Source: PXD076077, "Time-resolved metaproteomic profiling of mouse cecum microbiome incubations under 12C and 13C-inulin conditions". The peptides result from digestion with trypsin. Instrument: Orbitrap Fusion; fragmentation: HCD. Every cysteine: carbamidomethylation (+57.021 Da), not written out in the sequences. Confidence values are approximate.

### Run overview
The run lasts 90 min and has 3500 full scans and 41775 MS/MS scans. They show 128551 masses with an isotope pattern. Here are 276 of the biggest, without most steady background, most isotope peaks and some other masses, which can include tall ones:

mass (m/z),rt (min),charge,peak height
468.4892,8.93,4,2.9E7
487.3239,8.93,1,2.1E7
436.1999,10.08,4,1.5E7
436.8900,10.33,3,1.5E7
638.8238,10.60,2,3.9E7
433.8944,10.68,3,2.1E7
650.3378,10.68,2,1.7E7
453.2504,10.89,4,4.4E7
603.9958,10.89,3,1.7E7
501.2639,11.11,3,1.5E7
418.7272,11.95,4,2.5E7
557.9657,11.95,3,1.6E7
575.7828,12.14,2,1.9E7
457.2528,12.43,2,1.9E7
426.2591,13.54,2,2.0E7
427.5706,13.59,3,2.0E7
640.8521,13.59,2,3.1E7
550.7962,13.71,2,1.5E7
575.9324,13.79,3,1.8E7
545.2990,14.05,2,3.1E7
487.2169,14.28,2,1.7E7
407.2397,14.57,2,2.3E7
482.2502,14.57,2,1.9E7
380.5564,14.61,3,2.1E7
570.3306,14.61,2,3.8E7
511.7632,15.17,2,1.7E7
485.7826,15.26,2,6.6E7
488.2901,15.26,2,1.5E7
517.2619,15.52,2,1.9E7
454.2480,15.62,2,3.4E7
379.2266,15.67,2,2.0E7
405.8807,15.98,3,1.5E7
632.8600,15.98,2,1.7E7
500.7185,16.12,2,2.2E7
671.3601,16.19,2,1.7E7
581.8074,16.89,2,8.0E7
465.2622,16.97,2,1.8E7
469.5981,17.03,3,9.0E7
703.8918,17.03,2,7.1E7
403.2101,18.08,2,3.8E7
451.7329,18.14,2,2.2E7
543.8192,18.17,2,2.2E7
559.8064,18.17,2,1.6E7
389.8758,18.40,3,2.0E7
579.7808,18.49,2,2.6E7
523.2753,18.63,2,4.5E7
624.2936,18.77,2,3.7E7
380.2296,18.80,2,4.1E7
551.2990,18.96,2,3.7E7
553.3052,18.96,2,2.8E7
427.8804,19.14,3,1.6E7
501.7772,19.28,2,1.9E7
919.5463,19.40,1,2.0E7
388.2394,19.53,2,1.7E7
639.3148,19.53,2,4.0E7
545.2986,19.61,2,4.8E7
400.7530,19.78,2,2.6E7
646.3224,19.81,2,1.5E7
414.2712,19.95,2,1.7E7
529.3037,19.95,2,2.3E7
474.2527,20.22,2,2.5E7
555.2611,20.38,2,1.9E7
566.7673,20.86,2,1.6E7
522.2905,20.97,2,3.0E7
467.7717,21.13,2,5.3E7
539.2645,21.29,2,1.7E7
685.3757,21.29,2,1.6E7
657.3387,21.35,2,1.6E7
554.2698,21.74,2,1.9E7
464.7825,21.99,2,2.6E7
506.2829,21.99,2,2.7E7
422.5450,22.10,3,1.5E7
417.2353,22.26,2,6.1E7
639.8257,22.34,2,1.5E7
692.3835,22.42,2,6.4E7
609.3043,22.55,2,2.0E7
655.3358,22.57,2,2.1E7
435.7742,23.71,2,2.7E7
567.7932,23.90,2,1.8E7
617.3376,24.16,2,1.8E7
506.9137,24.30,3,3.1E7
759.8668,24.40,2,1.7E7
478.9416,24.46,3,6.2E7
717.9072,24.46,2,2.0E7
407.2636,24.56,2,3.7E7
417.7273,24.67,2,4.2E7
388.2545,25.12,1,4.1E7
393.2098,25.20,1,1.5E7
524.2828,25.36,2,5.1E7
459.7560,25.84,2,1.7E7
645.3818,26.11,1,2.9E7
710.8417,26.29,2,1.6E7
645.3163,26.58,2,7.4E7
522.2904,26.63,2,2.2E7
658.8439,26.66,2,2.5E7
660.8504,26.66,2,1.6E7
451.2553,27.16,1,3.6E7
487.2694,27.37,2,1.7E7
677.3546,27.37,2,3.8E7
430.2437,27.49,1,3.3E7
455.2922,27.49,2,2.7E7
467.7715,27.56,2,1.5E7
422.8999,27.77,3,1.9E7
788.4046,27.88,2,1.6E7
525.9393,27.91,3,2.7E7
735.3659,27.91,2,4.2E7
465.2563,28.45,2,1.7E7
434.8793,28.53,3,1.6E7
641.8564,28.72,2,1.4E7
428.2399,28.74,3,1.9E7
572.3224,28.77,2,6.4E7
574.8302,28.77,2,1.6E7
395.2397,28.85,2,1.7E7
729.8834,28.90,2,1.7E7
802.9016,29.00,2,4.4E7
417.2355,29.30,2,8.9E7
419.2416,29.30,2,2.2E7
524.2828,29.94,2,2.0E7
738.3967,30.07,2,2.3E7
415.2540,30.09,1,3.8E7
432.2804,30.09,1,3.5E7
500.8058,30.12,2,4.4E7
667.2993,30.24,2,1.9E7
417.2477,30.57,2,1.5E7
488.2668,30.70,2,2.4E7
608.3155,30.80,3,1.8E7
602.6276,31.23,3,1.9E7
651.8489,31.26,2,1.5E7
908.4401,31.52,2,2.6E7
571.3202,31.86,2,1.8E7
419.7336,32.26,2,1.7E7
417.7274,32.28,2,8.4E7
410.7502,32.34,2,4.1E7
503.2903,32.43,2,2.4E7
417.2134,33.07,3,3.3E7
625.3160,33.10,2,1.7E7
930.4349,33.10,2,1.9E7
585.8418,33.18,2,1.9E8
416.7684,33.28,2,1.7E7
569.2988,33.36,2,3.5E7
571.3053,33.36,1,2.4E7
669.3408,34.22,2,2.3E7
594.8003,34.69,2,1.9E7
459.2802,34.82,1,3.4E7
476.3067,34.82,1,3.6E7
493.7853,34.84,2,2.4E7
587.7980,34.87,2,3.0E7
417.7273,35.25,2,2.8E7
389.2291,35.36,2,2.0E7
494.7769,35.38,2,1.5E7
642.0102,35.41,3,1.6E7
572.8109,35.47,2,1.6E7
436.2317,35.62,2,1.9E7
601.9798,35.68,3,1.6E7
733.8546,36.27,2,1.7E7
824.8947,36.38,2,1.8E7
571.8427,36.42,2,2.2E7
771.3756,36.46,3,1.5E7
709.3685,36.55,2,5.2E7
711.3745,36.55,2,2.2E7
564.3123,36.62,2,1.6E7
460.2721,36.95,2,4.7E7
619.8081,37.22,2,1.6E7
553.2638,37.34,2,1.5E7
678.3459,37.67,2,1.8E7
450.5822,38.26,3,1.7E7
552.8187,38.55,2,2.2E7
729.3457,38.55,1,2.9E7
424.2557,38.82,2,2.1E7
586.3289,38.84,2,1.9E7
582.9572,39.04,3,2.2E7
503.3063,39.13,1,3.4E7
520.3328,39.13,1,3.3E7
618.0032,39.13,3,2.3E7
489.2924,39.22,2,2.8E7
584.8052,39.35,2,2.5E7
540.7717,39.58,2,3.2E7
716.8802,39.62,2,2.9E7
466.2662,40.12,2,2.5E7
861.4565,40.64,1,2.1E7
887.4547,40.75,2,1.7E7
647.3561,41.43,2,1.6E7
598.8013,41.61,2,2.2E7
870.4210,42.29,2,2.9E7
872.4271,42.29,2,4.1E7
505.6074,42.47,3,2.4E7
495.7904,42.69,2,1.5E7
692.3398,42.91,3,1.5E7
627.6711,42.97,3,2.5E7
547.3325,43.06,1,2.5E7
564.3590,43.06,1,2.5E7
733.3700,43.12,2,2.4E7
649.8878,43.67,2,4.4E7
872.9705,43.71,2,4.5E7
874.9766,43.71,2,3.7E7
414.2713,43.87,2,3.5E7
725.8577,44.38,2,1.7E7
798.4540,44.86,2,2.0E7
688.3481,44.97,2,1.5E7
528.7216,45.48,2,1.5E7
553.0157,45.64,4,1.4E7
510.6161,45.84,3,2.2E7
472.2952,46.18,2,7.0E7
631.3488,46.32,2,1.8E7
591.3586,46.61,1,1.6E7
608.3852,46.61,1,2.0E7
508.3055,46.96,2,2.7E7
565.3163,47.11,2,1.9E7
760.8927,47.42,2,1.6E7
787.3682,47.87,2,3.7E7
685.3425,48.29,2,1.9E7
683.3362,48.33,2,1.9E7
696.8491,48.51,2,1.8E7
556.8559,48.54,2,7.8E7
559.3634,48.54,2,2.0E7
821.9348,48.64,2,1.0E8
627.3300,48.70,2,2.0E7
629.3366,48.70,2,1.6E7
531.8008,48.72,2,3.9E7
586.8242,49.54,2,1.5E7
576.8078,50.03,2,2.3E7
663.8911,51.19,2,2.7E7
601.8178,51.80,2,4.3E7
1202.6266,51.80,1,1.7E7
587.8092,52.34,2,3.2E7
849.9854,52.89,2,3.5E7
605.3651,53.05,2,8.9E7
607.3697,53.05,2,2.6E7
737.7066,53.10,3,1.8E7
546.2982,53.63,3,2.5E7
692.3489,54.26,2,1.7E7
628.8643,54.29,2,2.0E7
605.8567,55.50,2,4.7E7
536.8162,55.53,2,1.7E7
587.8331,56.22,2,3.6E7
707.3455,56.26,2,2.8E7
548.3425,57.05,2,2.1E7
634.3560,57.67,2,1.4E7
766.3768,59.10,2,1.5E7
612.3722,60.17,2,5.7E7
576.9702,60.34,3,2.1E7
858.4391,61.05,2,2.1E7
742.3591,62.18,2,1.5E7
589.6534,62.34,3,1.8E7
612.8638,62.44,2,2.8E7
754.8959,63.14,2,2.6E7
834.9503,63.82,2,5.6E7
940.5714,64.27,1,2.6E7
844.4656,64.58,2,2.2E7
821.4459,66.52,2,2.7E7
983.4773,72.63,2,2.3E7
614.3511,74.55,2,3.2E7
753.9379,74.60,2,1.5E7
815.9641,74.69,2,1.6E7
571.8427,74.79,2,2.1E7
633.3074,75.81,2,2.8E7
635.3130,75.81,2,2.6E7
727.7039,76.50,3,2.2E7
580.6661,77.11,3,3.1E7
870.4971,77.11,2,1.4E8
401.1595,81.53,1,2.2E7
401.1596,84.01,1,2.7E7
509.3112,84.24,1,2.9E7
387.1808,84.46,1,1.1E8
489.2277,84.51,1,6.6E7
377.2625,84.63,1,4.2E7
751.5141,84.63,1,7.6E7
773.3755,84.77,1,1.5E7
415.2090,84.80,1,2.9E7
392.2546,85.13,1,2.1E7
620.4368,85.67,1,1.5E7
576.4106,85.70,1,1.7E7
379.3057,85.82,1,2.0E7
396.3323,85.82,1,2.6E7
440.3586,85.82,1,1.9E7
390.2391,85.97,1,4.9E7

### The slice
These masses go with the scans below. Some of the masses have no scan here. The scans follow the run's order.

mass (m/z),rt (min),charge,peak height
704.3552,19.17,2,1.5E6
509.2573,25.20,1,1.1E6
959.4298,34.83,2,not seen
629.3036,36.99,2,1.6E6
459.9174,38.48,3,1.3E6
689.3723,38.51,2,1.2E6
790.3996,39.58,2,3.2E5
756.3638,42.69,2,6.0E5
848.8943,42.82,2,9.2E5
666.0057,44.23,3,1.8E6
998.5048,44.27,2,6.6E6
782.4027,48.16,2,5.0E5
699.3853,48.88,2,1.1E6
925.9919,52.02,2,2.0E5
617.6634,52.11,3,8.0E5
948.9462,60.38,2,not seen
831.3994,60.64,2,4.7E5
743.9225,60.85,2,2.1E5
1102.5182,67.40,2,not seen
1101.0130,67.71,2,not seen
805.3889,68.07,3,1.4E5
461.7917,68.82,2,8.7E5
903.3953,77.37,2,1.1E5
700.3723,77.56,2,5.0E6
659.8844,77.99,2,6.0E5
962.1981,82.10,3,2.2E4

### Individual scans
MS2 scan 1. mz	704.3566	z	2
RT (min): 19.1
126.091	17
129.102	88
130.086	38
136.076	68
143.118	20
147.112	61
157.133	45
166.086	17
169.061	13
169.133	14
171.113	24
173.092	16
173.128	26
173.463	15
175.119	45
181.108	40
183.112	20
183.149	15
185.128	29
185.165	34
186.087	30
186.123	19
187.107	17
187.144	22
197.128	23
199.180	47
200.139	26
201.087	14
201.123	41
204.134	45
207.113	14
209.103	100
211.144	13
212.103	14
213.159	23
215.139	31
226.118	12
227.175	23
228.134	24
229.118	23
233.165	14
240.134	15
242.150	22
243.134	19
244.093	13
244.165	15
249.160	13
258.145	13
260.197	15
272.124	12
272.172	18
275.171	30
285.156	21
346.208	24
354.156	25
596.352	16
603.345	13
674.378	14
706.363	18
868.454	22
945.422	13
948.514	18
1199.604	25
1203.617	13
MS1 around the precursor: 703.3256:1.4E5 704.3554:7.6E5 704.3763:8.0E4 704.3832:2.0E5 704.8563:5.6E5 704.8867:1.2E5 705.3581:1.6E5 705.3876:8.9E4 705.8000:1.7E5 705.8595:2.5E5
Suggested sequence: HAYNTFAGTVAAGK (prob. 99%)
Assigned peaks: 129.102: y1-H2O+, 130.086: y1-NH3+, 136.076: Imm-Y, 147.112: y1+, 181.108: a2+, 186.123: y2-H2O+, 187.107: y2-NH3+, 204.134: y2+, 209.103: b2+, 242.150: int(VAA), 258.145: y3-NH3+, 275.171: y3+, 346.208: y4+, 354.156: b3-H2O+, 603.345: y7+, 674.378: y8+, 945.422: b9-H2O+, 1199.604: y12+

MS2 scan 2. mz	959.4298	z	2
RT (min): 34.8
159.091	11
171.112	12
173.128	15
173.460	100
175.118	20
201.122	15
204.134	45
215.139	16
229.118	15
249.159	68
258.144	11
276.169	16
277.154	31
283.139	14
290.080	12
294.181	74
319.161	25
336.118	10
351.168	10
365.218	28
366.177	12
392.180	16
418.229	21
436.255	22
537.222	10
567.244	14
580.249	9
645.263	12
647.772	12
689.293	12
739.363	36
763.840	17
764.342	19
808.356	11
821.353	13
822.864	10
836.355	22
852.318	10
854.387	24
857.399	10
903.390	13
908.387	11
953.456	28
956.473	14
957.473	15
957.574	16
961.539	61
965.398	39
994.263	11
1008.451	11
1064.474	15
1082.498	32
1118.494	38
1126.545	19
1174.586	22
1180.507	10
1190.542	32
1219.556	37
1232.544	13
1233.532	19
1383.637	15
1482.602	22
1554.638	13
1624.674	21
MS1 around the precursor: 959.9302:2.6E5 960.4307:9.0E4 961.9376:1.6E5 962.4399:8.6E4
Suggested sequence: LYDGSYHEVDSSEAAFK (prob. 99%)
Assigned peaks: 249.159: a2+, 276.169: y2-H2O+, 277.154: b2+, 294.181: y2+, 336.118: int(YDG), 365.218: y3+, 366.177: int(HEV), 392.180: b3+, 436.255: y4+, 739.363: y7+, 763.840: y14++, 764.342: y14++ M+1, 808.356: a7+, 821.353: y15++, 836.355: b7+, 854.387: y8+, 953.456: y9+, 965.398: b8+, 1064.474: b9+, 1082.498: y10+, 1219.556: y11+, 1482.602: b13+, 1624.674: b15+

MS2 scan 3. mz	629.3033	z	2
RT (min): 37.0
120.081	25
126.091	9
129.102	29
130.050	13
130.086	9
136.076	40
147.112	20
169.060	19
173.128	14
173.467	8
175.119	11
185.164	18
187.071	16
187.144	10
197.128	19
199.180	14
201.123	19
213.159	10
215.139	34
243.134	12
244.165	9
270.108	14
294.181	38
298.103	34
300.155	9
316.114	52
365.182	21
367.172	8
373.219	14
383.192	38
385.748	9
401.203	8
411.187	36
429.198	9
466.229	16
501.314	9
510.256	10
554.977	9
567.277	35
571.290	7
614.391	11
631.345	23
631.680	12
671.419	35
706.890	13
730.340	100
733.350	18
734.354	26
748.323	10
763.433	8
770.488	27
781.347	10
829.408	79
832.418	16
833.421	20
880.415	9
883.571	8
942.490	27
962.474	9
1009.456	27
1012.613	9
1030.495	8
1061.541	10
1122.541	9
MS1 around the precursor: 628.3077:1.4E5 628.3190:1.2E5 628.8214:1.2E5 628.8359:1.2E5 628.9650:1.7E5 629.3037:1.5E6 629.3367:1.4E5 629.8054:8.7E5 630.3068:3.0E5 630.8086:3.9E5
Suggested sequence: EGEIVYTGDFK (prob. 99%)
Assigned peaks: 120.081: Imm-F, 129.102: y1-H2O+, 130.086: y1-NH3+, 136.076: Imm-Y, 147.112: y1+, 169.060: b2-H2O+, 185.164: int(IV-CO), 187.071: b2+, 213.159: int(IV), 215.139: int(EI-CO), 243.134: int(EI), 294.181: y2+, 298.103: b3-H2O+, 300.155: int(GEI), 316.114: b3+, 401.203: a4+, 411.187: b4-H2O+, 429.198: b4+, 466.229: y4+, 510.256: b5-H2O+, 567.277: y5+, 730.340: y6+, 829.408: y7+, 942.490: y8+

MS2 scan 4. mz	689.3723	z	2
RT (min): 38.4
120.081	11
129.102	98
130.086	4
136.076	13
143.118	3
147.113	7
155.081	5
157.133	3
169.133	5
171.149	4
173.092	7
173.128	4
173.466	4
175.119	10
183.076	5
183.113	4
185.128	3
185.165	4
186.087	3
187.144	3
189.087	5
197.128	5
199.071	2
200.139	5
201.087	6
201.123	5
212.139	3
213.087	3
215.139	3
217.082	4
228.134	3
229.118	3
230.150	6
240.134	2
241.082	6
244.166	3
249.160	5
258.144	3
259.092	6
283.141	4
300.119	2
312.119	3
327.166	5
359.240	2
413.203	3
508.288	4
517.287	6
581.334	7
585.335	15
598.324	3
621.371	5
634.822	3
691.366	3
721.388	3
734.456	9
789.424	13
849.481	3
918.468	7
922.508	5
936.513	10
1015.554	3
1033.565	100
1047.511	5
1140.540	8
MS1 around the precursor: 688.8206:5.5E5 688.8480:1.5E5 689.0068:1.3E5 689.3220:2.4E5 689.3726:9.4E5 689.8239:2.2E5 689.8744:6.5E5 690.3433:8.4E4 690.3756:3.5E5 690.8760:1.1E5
Suggested sequence: DTKPSDIIAVYR (prob. 99%)
Assigned peaks: 136.076: Imm-Y, 175.119: y1+, 189.087: a2+, 199.071: b2-H2O+, 217.082: b2+, 300.119: int(PSD), 327.166: b3-H2O+, 413.203: int(PSDI), 508.288: y4+, 517.287: y9++, 581.334: y10++, 621.371: y5+, 734.456: y6+, 849.481: y7+, 936.513: y8+, 1015.554: y9-H2O+, 1033.565: y9+

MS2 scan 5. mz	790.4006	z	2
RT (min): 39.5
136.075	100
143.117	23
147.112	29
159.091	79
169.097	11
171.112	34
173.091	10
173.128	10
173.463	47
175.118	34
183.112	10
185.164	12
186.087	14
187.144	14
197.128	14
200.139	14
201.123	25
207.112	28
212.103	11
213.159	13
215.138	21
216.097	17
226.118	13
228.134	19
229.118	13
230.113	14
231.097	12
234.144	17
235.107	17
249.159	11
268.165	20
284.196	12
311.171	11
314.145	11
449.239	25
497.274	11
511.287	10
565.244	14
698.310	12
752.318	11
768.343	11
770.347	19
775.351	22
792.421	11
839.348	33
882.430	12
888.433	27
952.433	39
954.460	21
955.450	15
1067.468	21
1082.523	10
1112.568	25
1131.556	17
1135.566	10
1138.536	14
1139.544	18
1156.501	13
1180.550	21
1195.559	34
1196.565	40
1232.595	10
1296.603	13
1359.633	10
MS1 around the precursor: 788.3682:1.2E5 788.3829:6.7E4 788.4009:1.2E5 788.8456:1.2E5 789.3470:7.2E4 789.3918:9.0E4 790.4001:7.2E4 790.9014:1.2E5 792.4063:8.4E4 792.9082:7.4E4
Suggested sequence: VALTGSVLSNNAM[Oxidation]MR (prob. 50%); else VALTGSVLSNNAMM[Oxidation]R (prob. 45%)
Positional isomers that this scan does not fully resolve.
Assigned peaks under the best match: 143.117: a2+, 171.112: b2+, 175.118: y1+, 284.196: b3+, 511.287: b6-H2O+, 752.318: y6+, 775.351: y7-CH4SO+, 839.348: y7+, 888.433: y8-CH4SO+, 952.433: y8+, 1131.556: y11-CH4SO+, 1138.536: y10+, 1139.544: y10+ M+1, 1195.559: y11+, 1196.565: y11+ M+1, 1296.603: y12+

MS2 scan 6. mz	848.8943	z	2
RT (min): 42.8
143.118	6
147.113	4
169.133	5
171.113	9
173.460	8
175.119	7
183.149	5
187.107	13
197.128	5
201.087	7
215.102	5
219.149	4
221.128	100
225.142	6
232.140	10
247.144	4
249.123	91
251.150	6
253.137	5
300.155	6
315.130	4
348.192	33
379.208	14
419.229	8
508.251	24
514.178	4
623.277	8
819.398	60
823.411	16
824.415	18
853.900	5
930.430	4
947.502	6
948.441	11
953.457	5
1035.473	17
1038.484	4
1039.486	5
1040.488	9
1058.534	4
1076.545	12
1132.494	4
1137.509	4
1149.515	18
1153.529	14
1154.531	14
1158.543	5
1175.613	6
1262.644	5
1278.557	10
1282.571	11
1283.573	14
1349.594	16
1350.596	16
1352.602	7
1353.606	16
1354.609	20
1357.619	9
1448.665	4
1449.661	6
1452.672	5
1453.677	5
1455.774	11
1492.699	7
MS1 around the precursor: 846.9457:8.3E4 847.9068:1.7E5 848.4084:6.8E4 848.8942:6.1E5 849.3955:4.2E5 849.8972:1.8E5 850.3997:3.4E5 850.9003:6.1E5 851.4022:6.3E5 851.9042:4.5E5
Suggested sequence: TFVAENSEPVDEFGR (prob. 99%)
Assigned peaks: 143.118: int(VA-CO), 169.133: int(PV-CO), 171.113: int(VA), 175.119: y1+, 187.107: int(VD-CO), 197.128: int(PV), 201.087: int(AE), 215.102: int(VD), 219.149: int(FV-CO), 221.128: a2+, 232.140: y2+, 247.144: int(FV), 249.123: b2+, 300.155: int(VAE), 315.130: int(AEN), 348.192: b3+, 379.208: y3+, 419.229: b4+, 508.251: y4+, 623.277: y5+, 819.398: y7+, 930.430: y8-H2O+, 948.441: y8+, 1035.473: y9+, 1132.494: y10-NH3+, 1149.515: y10+, 1278.557: y11+, 1349.594: y12+, 1350.596: y12+ M+1, 1448.665: y13+, 1449.661: y13+ M+1

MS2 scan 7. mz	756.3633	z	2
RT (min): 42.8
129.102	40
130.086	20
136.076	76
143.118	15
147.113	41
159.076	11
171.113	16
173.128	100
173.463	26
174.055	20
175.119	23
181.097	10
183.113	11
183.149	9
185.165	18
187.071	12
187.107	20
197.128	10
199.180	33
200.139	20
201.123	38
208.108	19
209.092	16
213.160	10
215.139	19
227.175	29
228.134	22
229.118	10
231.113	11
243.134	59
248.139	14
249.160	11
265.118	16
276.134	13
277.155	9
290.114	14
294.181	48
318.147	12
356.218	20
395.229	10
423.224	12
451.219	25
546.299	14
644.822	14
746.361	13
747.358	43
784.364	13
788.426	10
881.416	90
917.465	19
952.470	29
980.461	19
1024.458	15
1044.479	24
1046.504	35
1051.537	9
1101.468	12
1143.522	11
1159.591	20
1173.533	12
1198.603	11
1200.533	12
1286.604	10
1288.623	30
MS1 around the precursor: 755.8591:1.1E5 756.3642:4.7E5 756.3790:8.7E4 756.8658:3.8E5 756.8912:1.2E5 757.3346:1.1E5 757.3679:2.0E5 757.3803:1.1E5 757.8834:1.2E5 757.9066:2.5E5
Suggested sequence: QPLEYPSCGSVFK (prob. 99%)
Assigned peaks: 129.102: y1-H2O+, 130.086: y1-NH3+, 136.076: Imm-Y, 147.113: y1+, 208.108: b2-H2O+, 209.092: b2-NH3+, 277.155: y2-NH3+, 294.181: y2+, 451.219: b4-NH3+, 747.358: p-H2O++, 784.364: y7+, 881.416: y8+, 1044.479: y9+, 1101.468: b10-H2O+, 1200.533: b11-H2O+, 1286.604: y11+

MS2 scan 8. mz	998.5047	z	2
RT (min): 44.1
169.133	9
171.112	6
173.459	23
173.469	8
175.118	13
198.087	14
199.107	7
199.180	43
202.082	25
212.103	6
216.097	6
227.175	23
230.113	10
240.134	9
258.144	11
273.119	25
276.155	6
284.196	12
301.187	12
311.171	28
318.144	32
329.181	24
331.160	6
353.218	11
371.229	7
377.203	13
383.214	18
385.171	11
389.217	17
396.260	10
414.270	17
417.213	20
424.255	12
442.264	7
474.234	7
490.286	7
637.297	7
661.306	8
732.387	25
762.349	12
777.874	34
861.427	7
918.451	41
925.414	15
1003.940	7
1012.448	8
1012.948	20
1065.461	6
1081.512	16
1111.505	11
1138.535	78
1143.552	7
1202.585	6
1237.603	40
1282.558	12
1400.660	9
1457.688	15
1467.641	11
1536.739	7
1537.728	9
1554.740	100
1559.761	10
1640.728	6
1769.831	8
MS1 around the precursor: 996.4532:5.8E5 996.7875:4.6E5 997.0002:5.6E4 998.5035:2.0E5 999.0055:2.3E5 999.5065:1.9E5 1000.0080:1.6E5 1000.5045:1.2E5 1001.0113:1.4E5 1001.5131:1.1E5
Suggested sequence: LIGSAPGYVGYGEGGQLTEK (prob. 99%)
Assigned peaks: 171.112: int(IG), 198.087: int(GSA-H2O), 199.180: a2+, 216.097: int(GSA), 227.175: b2+, 258.144: y2-H2O+, 276.155: y2+, 284.196: b3+, 318.144: int(PGY), 329.181: int(IGSA), 353.218: b4-H2O+, 371.229: b4+, 377.203: y3+, 414.270: a5+, 417.213: int(PGYV), 424.255: b5-H2O+, 442.264: b5+, 474.234: int(PGYVG), 490.286: y4+, 637.297: int(PGYVGY), 732.387: y7+, 777.874: y15++, 861.427: y8+, 918.451: y9+, 1081.512: y10+, 1138.535: y11+, 1237.603: y12+, 1400.660: y13+, 1457.688: y14+, 1536.739: y15-H2O+, 1554.740: y15+, 1769.831: y18+

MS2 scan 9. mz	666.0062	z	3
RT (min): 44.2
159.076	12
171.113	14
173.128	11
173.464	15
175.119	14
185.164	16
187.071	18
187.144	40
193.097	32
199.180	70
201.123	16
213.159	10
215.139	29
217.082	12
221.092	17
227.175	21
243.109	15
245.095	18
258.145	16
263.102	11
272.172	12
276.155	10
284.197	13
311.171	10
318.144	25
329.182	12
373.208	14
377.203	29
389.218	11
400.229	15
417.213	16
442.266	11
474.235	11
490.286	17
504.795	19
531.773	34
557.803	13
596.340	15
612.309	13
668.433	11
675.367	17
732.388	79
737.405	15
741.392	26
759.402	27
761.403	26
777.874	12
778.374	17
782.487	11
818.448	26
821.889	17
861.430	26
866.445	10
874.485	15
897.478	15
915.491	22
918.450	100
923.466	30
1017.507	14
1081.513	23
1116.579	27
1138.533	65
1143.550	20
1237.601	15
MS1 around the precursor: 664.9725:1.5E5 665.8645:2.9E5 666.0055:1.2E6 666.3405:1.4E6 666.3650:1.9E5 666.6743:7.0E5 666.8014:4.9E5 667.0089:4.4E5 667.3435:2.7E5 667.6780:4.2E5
Same neutral mass as scan 8, in a different charge state and at about the same time. Recurring here: scan 8's y4+, y7+, y8+, y9+, y10+, y11+, y12+ and y15++.
Suggested sequence: LIGSAPGYVGYGEGGQLTEK (prob. 99%)
Assigned peaks: 159.076: int(SA), 171.113: int(IG), 187.071: int(GE), 187.144: int(LT-CO), 193.097: int(GY-CO), 199.180: a2+, 215.139: int(LT), 221.092: int(GY), 227.175: b2+, 243.109: int(GGQ), 258.145: y2-H2O+, 276.155: y2+, 284.197: b3+, 318.144: int(PGY), 329.182: y6-H2O++, 377.203: y3+, 417.213: int(PGYV), 442.266: b5+, 474.235: int(PGYVG), 490.286: y4+, 596.340: b7+, 675.367: y6+, 732.388: y7+, 741.392: b8-H2O+, 759.402: b8+, 777.874: y15++, 778.374: y15++ M+1, 861.430: y8+, 897.478: b10-H2O+, 915.491: b10+, 918.450: y9+, 1081.513: y10+, 1138.533: y11+, 1237.601: y12+

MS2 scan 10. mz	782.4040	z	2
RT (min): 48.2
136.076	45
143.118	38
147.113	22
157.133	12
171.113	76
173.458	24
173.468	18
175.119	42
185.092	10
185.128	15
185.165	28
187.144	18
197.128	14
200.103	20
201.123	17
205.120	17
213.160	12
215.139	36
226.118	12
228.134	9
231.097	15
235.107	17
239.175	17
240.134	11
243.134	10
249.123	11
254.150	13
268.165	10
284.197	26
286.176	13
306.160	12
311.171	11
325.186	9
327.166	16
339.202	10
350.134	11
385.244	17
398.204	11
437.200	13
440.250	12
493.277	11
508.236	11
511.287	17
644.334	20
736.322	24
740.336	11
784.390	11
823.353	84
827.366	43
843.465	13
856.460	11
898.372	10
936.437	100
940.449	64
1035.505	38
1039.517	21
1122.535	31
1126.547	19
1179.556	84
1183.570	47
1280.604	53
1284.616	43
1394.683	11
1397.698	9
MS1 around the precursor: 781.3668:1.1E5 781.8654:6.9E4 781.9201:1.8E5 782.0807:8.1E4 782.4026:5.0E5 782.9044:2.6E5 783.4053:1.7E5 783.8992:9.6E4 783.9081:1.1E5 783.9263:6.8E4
Suggested sequence: VALTGSVLSNNAMMR (prob. 99%)
Assigned peaks: 143.118: a2+, 157.133: int(AL-CO), 171.113: b2+, 175.119: y1+, 185.128: int(AL), 185.165: int(VL-CO), 187.144: int(LT-CO), 197.128: int(LT-H2O), 201.123: int(LS), 213.160: int(VL), 215.139: int(LT), 268.165: int(ALT-H2O), 284.197: b3+, 286.176: int(ALT), 306.160: y2+, 385.244: b4+, 437.200: y3+, 508.236: y4+, 511.287: b6-H2O+, 736.322: y6+, 823.353: y7+, 936.437: y8+, 1035.505: y9+, 1122.535: y10+, 1179.556: y11+, 1280.604: y12+

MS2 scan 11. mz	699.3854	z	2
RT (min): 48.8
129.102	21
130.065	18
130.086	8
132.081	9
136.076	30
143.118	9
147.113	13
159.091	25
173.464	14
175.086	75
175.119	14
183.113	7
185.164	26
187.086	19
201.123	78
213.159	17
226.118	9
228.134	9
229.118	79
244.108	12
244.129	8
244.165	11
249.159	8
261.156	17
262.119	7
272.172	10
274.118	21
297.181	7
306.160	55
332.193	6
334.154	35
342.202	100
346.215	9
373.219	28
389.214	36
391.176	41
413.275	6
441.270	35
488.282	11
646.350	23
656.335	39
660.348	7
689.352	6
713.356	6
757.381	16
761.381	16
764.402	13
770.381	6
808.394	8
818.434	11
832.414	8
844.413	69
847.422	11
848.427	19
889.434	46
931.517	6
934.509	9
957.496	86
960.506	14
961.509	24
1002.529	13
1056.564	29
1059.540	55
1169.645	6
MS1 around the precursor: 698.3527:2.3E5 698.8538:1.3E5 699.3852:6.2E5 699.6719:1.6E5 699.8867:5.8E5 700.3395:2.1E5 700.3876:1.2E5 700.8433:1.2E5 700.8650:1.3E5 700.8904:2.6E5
Suggested sequence: DILVISTPADTPR (prob. 99%)
Assigned peaks: 175.119: y1+, 201.123: a2+, 229.118: b2+, 272.172: y2+, 342.202: b3+, 373.219: y3+, 413.275: a4+, 441.270: b4+, 656.335: y6+, 757.381: y7+, 844.413: y8+, 957.496: y9+, 1056.564: y10+, 1169.645: y11+

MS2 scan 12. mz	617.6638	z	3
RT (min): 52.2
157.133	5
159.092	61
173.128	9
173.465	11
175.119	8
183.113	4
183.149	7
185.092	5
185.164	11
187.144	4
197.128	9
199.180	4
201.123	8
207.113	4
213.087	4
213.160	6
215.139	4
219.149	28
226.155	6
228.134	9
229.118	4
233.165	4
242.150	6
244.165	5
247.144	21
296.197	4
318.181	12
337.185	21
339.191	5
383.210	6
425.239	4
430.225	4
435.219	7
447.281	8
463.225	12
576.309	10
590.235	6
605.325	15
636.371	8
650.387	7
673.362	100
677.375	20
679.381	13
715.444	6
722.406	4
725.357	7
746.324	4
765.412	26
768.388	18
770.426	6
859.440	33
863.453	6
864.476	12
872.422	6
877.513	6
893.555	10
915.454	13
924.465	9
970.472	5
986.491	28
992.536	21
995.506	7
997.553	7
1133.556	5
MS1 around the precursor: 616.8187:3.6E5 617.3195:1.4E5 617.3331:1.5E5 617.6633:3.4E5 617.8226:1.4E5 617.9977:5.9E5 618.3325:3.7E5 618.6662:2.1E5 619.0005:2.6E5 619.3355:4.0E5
Suggested sequence: DPKPVVEVQWPLNSSR (prob. 99%)
Assigned peaks: 159.092: Imm-W, 175.119: y1+, 185.092: a2+, 197.128: int(PV), 201.123: int(VE-CO), 213.087: b2+, 226.155: int(PK), 228.134: int(VQ), 229.118: int(VE), 296.197: int(PVV), 337.185: y6++, 383.210: b7++, 425.239: int(PVVE), 430.225: y7++, 463.225: y4+, 576.309: y5+, 636.371: b6+, 650.387: int(PKPVVE), 673.362: y6+, 765.412: b7+, 859.440: y7+, 864.476: b8+, 970.472: y8-NH3+, 992.536: b9+
Looks chimeric with: VFAFYGLSGSGK/2 at m/z 616.82, with 247.144: b2+, 318.181: b3+, 435.219: y5+, 605.325: y7+, 768.388: y8+, 915.454: y9+, 986.491: y10+, 1133.556: y11+

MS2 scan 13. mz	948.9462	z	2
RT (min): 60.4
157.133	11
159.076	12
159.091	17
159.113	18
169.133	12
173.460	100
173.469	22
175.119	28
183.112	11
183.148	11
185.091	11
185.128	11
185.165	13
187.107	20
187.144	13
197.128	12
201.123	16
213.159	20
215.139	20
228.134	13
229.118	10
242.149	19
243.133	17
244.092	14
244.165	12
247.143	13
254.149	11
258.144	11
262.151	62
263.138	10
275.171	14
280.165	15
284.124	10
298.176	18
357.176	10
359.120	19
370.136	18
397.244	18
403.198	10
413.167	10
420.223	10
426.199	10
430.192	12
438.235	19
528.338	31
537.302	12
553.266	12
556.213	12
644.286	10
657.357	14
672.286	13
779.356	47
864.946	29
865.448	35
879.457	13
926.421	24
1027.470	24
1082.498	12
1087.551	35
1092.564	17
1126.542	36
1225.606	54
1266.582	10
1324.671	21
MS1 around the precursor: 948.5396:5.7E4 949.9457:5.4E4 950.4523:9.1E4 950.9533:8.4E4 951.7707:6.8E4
Suggested sequence: AGDDVDVVVTFPEDYGAK (prob. 99%)
Assigned peaks: 201.123: y2-NH3+, 244.092: b3+, 258.144: y3-NH3+, 275.171: y3+, 359.120: b4+, 420.223: y4-H2O+, 438.235: y4+, 553.266: y5+, 644.286: a7+, 672.286: b7+, 779.356: y7+, 926.421: y8+, 1027.470: y9+, 1126.542: y10+, 1225.606: y11+, 1324.671: y12+

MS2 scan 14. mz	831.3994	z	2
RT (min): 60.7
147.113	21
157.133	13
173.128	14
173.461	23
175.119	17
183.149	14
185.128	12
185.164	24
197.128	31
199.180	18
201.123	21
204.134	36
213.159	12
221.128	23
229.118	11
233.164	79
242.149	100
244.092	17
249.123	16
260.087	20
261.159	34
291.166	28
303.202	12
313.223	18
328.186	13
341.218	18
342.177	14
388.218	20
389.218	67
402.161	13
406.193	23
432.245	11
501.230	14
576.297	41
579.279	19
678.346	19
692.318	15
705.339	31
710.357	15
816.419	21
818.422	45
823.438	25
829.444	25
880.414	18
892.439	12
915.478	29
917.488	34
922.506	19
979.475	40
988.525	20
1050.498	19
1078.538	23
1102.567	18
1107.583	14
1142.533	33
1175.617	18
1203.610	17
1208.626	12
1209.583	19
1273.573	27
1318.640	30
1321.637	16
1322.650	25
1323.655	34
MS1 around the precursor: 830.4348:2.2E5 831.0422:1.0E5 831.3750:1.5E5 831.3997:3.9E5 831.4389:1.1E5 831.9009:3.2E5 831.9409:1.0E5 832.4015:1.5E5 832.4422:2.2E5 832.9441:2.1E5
Suggested sequence: FIQMYSDVVM[Oxidation]EVGK (prob. 99%)
Assigned peaks: 147.113: y1+, 204.134: y2+, 233.164: a2+, 261.159: b2+, 303.202: y3+, 389.218: b3+, 432.245: y4+, 579.279: y5+, 678.346: y6+, 692.318: y12-H2O++, 892.439: y8+, 915.478: y9-CH4SO+, 979.475: y9+, 1078.538: y10-CH4SO+, 1142.533: y10+, 1209.583: y11-CH4SO+, 1273.573: y11+

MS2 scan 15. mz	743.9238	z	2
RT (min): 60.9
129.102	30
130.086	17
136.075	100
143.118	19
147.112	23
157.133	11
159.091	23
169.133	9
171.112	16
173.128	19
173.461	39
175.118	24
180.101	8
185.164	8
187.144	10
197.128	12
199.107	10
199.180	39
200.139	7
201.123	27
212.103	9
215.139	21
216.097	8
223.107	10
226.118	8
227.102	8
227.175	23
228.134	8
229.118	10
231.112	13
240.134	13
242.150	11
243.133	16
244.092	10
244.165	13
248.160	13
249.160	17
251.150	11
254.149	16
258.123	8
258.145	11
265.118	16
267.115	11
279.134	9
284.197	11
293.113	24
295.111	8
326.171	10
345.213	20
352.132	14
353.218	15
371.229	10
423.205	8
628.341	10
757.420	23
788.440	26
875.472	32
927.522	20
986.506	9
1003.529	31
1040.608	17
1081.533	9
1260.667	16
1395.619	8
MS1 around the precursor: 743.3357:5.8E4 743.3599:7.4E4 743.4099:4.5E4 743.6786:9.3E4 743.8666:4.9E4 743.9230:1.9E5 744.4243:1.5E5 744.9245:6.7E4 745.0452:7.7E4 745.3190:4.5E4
Suggested sequence: LLGSIQSPIANFAR (prob. 99%)
Assigned peaks: 175.118: y1+, 199.180: a2+, 227.175: b2+, 240.134: int(LGS-H2O), 258.145: int(LGS), 284.197: b3+, 353.218: b4-H2O+, 371.229: b4+, 788.440: y7+, 875.472: y8+, 986.506: y9-NH3+, 1003.529: y9+, 1260.667: y12+

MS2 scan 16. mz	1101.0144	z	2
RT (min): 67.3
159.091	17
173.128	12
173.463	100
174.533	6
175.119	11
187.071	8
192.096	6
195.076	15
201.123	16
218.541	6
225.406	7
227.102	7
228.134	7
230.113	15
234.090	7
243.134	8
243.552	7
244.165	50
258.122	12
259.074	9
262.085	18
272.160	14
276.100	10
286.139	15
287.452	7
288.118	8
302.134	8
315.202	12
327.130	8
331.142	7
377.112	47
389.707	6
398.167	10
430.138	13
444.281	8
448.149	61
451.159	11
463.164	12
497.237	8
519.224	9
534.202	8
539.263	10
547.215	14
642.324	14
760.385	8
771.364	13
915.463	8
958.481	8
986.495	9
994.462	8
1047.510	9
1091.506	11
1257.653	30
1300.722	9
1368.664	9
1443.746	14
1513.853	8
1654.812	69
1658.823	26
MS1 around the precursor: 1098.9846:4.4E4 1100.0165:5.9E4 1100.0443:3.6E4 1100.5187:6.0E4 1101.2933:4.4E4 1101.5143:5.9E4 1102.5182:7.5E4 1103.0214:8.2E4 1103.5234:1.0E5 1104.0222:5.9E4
Suggested sequence: CTDAVPDNAPILYEYGAFGK (prob. 90%)
Assigned peaks: 234.090: a2+, 262.085: b2+, 286.139: int(DAV), 288.118: int(TDA), 327.130: int(PDN), 377.112: b3+, 398.167: int(PDNA), 430.138: b4-H2O+, 448.149: b4+, 519.224: a5+, 547.215: b5+, 642.324: y6+, 771.364: y7+, 1047.510: y9+, 1257.653: y11+, 1654.812: y15+

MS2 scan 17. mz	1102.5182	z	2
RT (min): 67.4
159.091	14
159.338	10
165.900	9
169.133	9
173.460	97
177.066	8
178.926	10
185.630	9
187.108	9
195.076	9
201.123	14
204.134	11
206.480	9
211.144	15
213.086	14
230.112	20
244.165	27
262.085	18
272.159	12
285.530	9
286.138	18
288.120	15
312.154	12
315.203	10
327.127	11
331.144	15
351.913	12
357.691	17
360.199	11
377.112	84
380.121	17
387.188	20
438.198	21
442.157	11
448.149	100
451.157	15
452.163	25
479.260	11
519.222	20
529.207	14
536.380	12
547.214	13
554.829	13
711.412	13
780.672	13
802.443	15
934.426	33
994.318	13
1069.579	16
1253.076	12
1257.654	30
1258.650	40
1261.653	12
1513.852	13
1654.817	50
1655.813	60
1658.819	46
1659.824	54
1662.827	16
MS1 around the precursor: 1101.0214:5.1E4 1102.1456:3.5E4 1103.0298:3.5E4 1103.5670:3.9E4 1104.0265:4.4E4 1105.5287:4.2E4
Suggested sequence: CTDAVPDNAPILYEYGAFGK via the M+3 peak (prob. 90%)
Assigned peaks: 187.108: y2-NH3+, 204.134: y2+, 262.085: b2+, 286.138: int(DAV), 288.120: int(TDA), 312.154: int(VPD), 327.127: int(PDN), 377.112: b3+, 387.188: int(TDAV), 448.149: b4+, 479.260: y5+, 519.222: a5+, 529.207: b5-H2O+, 547.214: b5+, 934.426: y8+, 1257.654: y11+, 1258.650: y11+ M+1, 1654.817: y15+, 1655.813: y15+ M+1

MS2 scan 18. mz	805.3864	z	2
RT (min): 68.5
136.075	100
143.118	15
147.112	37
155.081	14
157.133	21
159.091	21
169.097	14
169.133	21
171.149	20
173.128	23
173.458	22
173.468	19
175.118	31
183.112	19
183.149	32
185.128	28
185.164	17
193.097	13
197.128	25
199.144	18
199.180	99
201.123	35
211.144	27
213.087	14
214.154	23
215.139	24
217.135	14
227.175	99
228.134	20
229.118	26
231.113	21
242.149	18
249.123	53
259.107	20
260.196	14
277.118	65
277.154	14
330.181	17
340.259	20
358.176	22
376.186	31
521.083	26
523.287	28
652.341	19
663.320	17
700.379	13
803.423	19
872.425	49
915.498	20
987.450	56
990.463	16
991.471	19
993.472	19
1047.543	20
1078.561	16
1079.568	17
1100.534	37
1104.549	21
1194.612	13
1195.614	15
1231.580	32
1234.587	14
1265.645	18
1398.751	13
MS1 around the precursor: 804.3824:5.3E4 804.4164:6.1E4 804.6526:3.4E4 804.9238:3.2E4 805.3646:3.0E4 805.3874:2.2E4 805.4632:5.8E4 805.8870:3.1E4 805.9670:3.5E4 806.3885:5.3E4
Suggested sequence: EFVMLDGYSFAATR via the M+3 peak (prob. 99%)
Assigned peaks: 136.075: Imm-Y, 175.118: y1+, 249.123: a2+, 259.107: b2-H2O+, 277.118: b2+, 358.176: b3-H2O+, 376.186: b3+, 652.341: y6+, 872.425: y8+, 987.450: y9+, 1100.534: y10+, 1231.580: y11+

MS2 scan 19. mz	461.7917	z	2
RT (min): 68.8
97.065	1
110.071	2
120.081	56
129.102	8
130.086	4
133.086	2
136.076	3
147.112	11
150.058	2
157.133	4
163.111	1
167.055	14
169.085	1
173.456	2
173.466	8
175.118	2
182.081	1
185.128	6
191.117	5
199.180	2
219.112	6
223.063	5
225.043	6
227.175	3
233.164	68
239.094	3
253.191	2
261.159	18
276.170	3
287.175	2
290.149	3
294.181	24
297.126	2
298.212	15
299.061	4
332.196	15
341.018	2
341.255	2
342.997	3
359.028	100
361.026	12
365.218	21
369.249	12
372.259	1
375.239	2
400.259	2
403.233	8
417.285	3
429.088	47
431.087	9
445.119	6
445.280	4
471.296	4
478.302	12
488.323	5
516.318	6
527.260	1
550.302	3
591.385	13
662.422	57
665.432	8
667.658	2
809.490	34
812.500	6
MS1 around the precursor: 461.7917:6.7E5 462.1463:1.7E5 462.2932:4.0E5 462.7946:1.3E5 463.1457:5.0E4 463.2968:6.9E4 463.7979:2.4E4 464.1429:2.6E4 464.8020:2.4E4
Suggested sequence: IFALLAFK (prob. 70%); else IFALIAFK (prob. 25%)
The sequence fits with Ile and with Leu.
Assigned peaks under the best match: 120.081: Imm-F, 129.102: y1-H2O+, 130.086: y1-NH3+, 147.112: y1+, 157.133: int(AL-CO), 185.128: int(AL), 191.117: int(FA-CO), 199.180: int(LL-CO), 219.112: int(FA), 227.175: int(LL), 233.164: a2+, 261.159: b2+, 276.170: y2-H2O+, 294.181: y2+, 298.212: int(ALL), 332.196: b3+, 365.218: y3+, 369.249: int(ALLA), 417.285: a4+, 445.280: b4+, 478.302: y4+, 591.385: y5+, 662.422: y6+, 809.490: y7+

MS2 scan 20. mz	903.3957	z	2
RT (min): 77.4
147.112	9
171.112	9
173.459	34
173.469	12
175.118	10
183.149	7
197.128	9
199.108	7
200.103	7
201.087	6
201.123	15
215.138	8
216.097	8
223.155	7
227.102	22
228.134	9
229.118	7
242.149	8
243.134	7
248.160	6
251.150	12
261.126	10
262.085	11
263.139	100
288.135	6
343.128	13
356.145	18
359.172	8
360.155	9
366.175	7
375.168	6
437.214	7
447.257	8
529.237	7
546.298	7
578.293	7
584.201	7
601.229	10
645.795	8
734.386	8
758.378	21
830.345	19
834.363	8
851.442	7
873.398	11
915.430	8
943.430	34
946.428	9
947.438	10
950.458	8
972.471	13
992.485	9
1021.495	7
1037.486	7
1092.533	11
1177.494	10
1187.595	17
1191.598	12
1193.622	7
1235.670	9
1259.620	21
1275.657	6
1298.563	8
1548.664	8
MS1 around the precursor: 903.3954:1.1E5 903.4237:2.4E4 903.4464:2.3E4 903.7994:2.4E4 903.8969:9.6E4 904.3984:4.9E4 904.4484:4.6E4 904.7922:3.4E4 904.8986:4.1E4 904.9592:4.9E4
Suggested sequence: HLDYWDLPEEMNPF (prob. 99%)
Assigned peaks: 223.155: a2+, 251.150: b2+, 263.139: y2+, 356.145: int(PEE), 359.172: y3-H2O+, 360.155: y3-NH3+, 366.175: b3+, 529.237: b4+, 601.229: int(PEEMN), 830.345: b6+, 915.430: a7+, 943.430: b7+, 1298.563: b10+

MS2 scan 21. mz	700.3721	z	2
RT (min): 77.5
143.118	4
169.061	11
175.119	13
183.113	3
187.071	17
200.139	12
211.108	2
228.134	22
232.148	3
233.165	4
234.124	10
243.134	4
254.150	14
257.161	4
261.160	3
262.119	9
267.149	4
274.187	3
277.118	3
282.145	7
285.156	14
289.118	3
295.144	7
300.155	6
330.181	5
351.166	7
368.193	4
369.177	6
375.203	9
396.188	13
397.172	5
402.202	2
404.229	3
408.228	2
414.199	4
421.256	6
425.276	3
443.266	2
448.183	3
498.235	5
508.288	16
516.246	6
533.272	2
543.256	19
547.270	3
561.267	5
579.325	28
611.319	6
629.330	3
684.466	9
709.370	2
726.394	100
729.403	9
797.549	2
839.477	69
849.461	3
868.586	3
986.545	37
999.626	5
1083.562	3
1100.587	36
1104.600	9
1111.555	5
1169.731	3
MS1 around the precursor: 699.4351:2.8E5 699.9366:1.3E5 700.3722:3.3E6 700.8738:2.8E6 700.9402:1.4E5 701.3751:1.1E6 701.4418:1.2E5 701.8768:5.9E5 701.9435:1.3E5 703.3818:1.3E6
Suggested sequence: EGINFIFASFVR (prob. 99%)
Assigned peaks: 169.061: b2-H2O+, 175.119: y1+, 187.071: b2+, 200.139: int(IN-CO), 228.134: int(IN), 233.165: int(FI-CO), 234.124: int(NF-CO), 257.161: y2-NH3+, 261.160: int(FI), 262.119: int(NF), 274.187: y2+, 282.145: b3-H2O+, 285.156: int(GIN), 300.155: b3+, 375.203: int(INF), 396.188: b4-H2O+, 397.172: b4-NH3+, 404.229: y3-NH3+, 408.228: int(FIF), 414.199: b4+, 421.256: y3+, 508.288: y4+, 533.272: a5+, 543.256: b5-H2O+, 561.267: b5+, 579.325: y5+, 709.370: y6-NH3+, 726.394: y6+, 839.477: y7+, 986.545: y8+, 1083.562: y9-NH3+, 1100.587: y9+

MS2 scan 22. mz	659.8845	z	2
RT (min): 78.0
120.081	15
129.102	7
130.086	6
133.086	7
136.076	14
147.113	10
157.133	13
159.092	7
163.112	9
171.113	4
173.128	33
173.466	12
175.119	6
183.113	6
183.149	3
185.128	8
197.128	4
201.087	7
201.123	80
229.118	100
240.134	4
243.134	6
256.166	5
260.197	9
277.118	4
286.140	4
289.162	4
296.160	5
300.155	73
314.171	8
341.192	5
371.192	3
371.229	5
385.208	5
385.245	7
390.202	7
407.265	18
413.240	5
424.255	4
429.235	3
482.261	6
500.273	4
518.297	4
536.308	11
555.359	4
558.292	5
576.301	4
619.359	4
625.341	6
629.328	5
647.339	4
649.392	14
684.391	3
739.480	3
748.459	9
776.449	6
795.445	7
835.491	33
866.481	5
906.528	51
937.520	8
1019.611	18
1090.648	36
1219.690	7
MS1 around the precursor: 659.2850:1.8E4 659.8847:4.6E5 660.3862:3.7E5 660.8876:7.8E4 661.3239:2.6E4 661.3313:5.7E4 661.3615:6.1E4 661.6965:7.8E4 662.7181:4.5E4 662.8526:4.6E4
Suggested sequence: VEALASILDFLK (prob. 99%)
Assigned peaks: 120.081: Imm-F, 129.102: y1-H2O+, 130.086: y1-NH3+, 147.113: y1+, 157.133: int(AL-CO), 185.128: int(AL), 201.087: int(EA), 201.123: a2+, 229.118: b2+, 256.166: int(ALA), 260.197: y2+, 296.160: int(EAL-H2O), 300.155: b3+, 314.171: int(EAL), 385.208: int(EALA), 385.245: a4+, 407.265: y3+, 413.240: b4+, 429.235: int(SILD), 684.391: b7+, 748.459: y6+, 835.491: y7+, 906.528: y8+, 1019.611: y9+, 1090.648: y10+, 1219.690: y11+

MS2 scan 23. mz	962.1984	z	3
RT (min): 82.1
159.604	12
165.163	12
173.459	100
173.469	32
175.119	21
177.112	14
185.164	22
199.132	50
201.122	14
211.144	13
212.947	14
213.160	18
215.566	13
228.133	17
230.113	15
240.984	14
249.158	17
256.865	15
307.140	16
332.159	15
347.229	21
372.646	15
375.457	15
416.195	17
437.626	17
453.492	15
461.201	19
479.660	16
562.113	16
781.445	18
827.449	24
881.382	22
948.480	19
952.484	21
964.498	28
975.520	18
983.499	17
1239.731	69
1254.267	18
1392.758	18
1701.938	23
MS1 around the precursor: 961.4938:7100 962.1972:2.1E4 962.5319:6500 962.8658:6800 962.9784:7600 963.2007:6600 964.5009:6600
Suggested sequence: no confident match

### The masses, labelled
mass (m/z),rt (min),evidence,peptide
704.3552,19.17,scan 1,HAYNTFAGTVAAGK
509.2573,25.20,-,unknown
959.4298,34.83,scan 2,LYDGSYHEVDSSEAAFK
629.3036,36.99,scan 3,EGEIVYTGDFK
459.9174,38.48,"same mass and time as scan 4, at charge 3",DTKPSDIIAVYR
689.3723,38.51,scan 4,DTKPSDIIAVYR
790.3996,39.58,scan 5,VALTGSVLSNNAM[Oxidation]MR (site uncertain)
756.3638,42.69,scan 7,QPLEYPSCGSVFK
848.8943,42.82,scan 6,TFVAENSEPVDEFGR
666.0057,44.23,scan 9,LIGSAPGYVGYGEGGQLTEK
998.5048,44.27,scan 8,LIGSAPGYVGYGEGGQLTEK
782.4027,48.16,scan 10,VALTGSVLSNNAMMR
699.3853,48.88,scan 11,DILVISTPADTPR
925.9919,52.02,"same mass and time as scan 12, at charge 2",DPKPVVEVQWPLNSSR
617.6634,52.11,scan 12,DPKPVVEVQWPLNSSR
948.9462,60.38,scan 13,AGDDVDVVVTFPEDYGAK
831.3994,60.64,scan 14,FIQMYSDVVM[Oxidation]EVGK
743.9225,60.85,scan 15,LLGSIQSPIANFAR
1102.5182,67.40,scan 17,CTDAVPDNAPILYEYGAFGK via the M+3 peak
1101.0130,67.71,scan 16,CTDAVPDNAPILYEYGAFGK
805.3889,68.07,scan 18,EFVMLDGYSFAATR via the M+3 peak
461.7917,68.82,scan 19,IFALLAFK (I or L uncertain)
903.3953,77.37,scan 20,HLDYWDLPEEMNPF
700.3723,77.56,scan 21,EGINFIFASFVR
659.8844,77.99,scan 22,VEALASILDFLK
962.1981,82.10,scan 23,unknown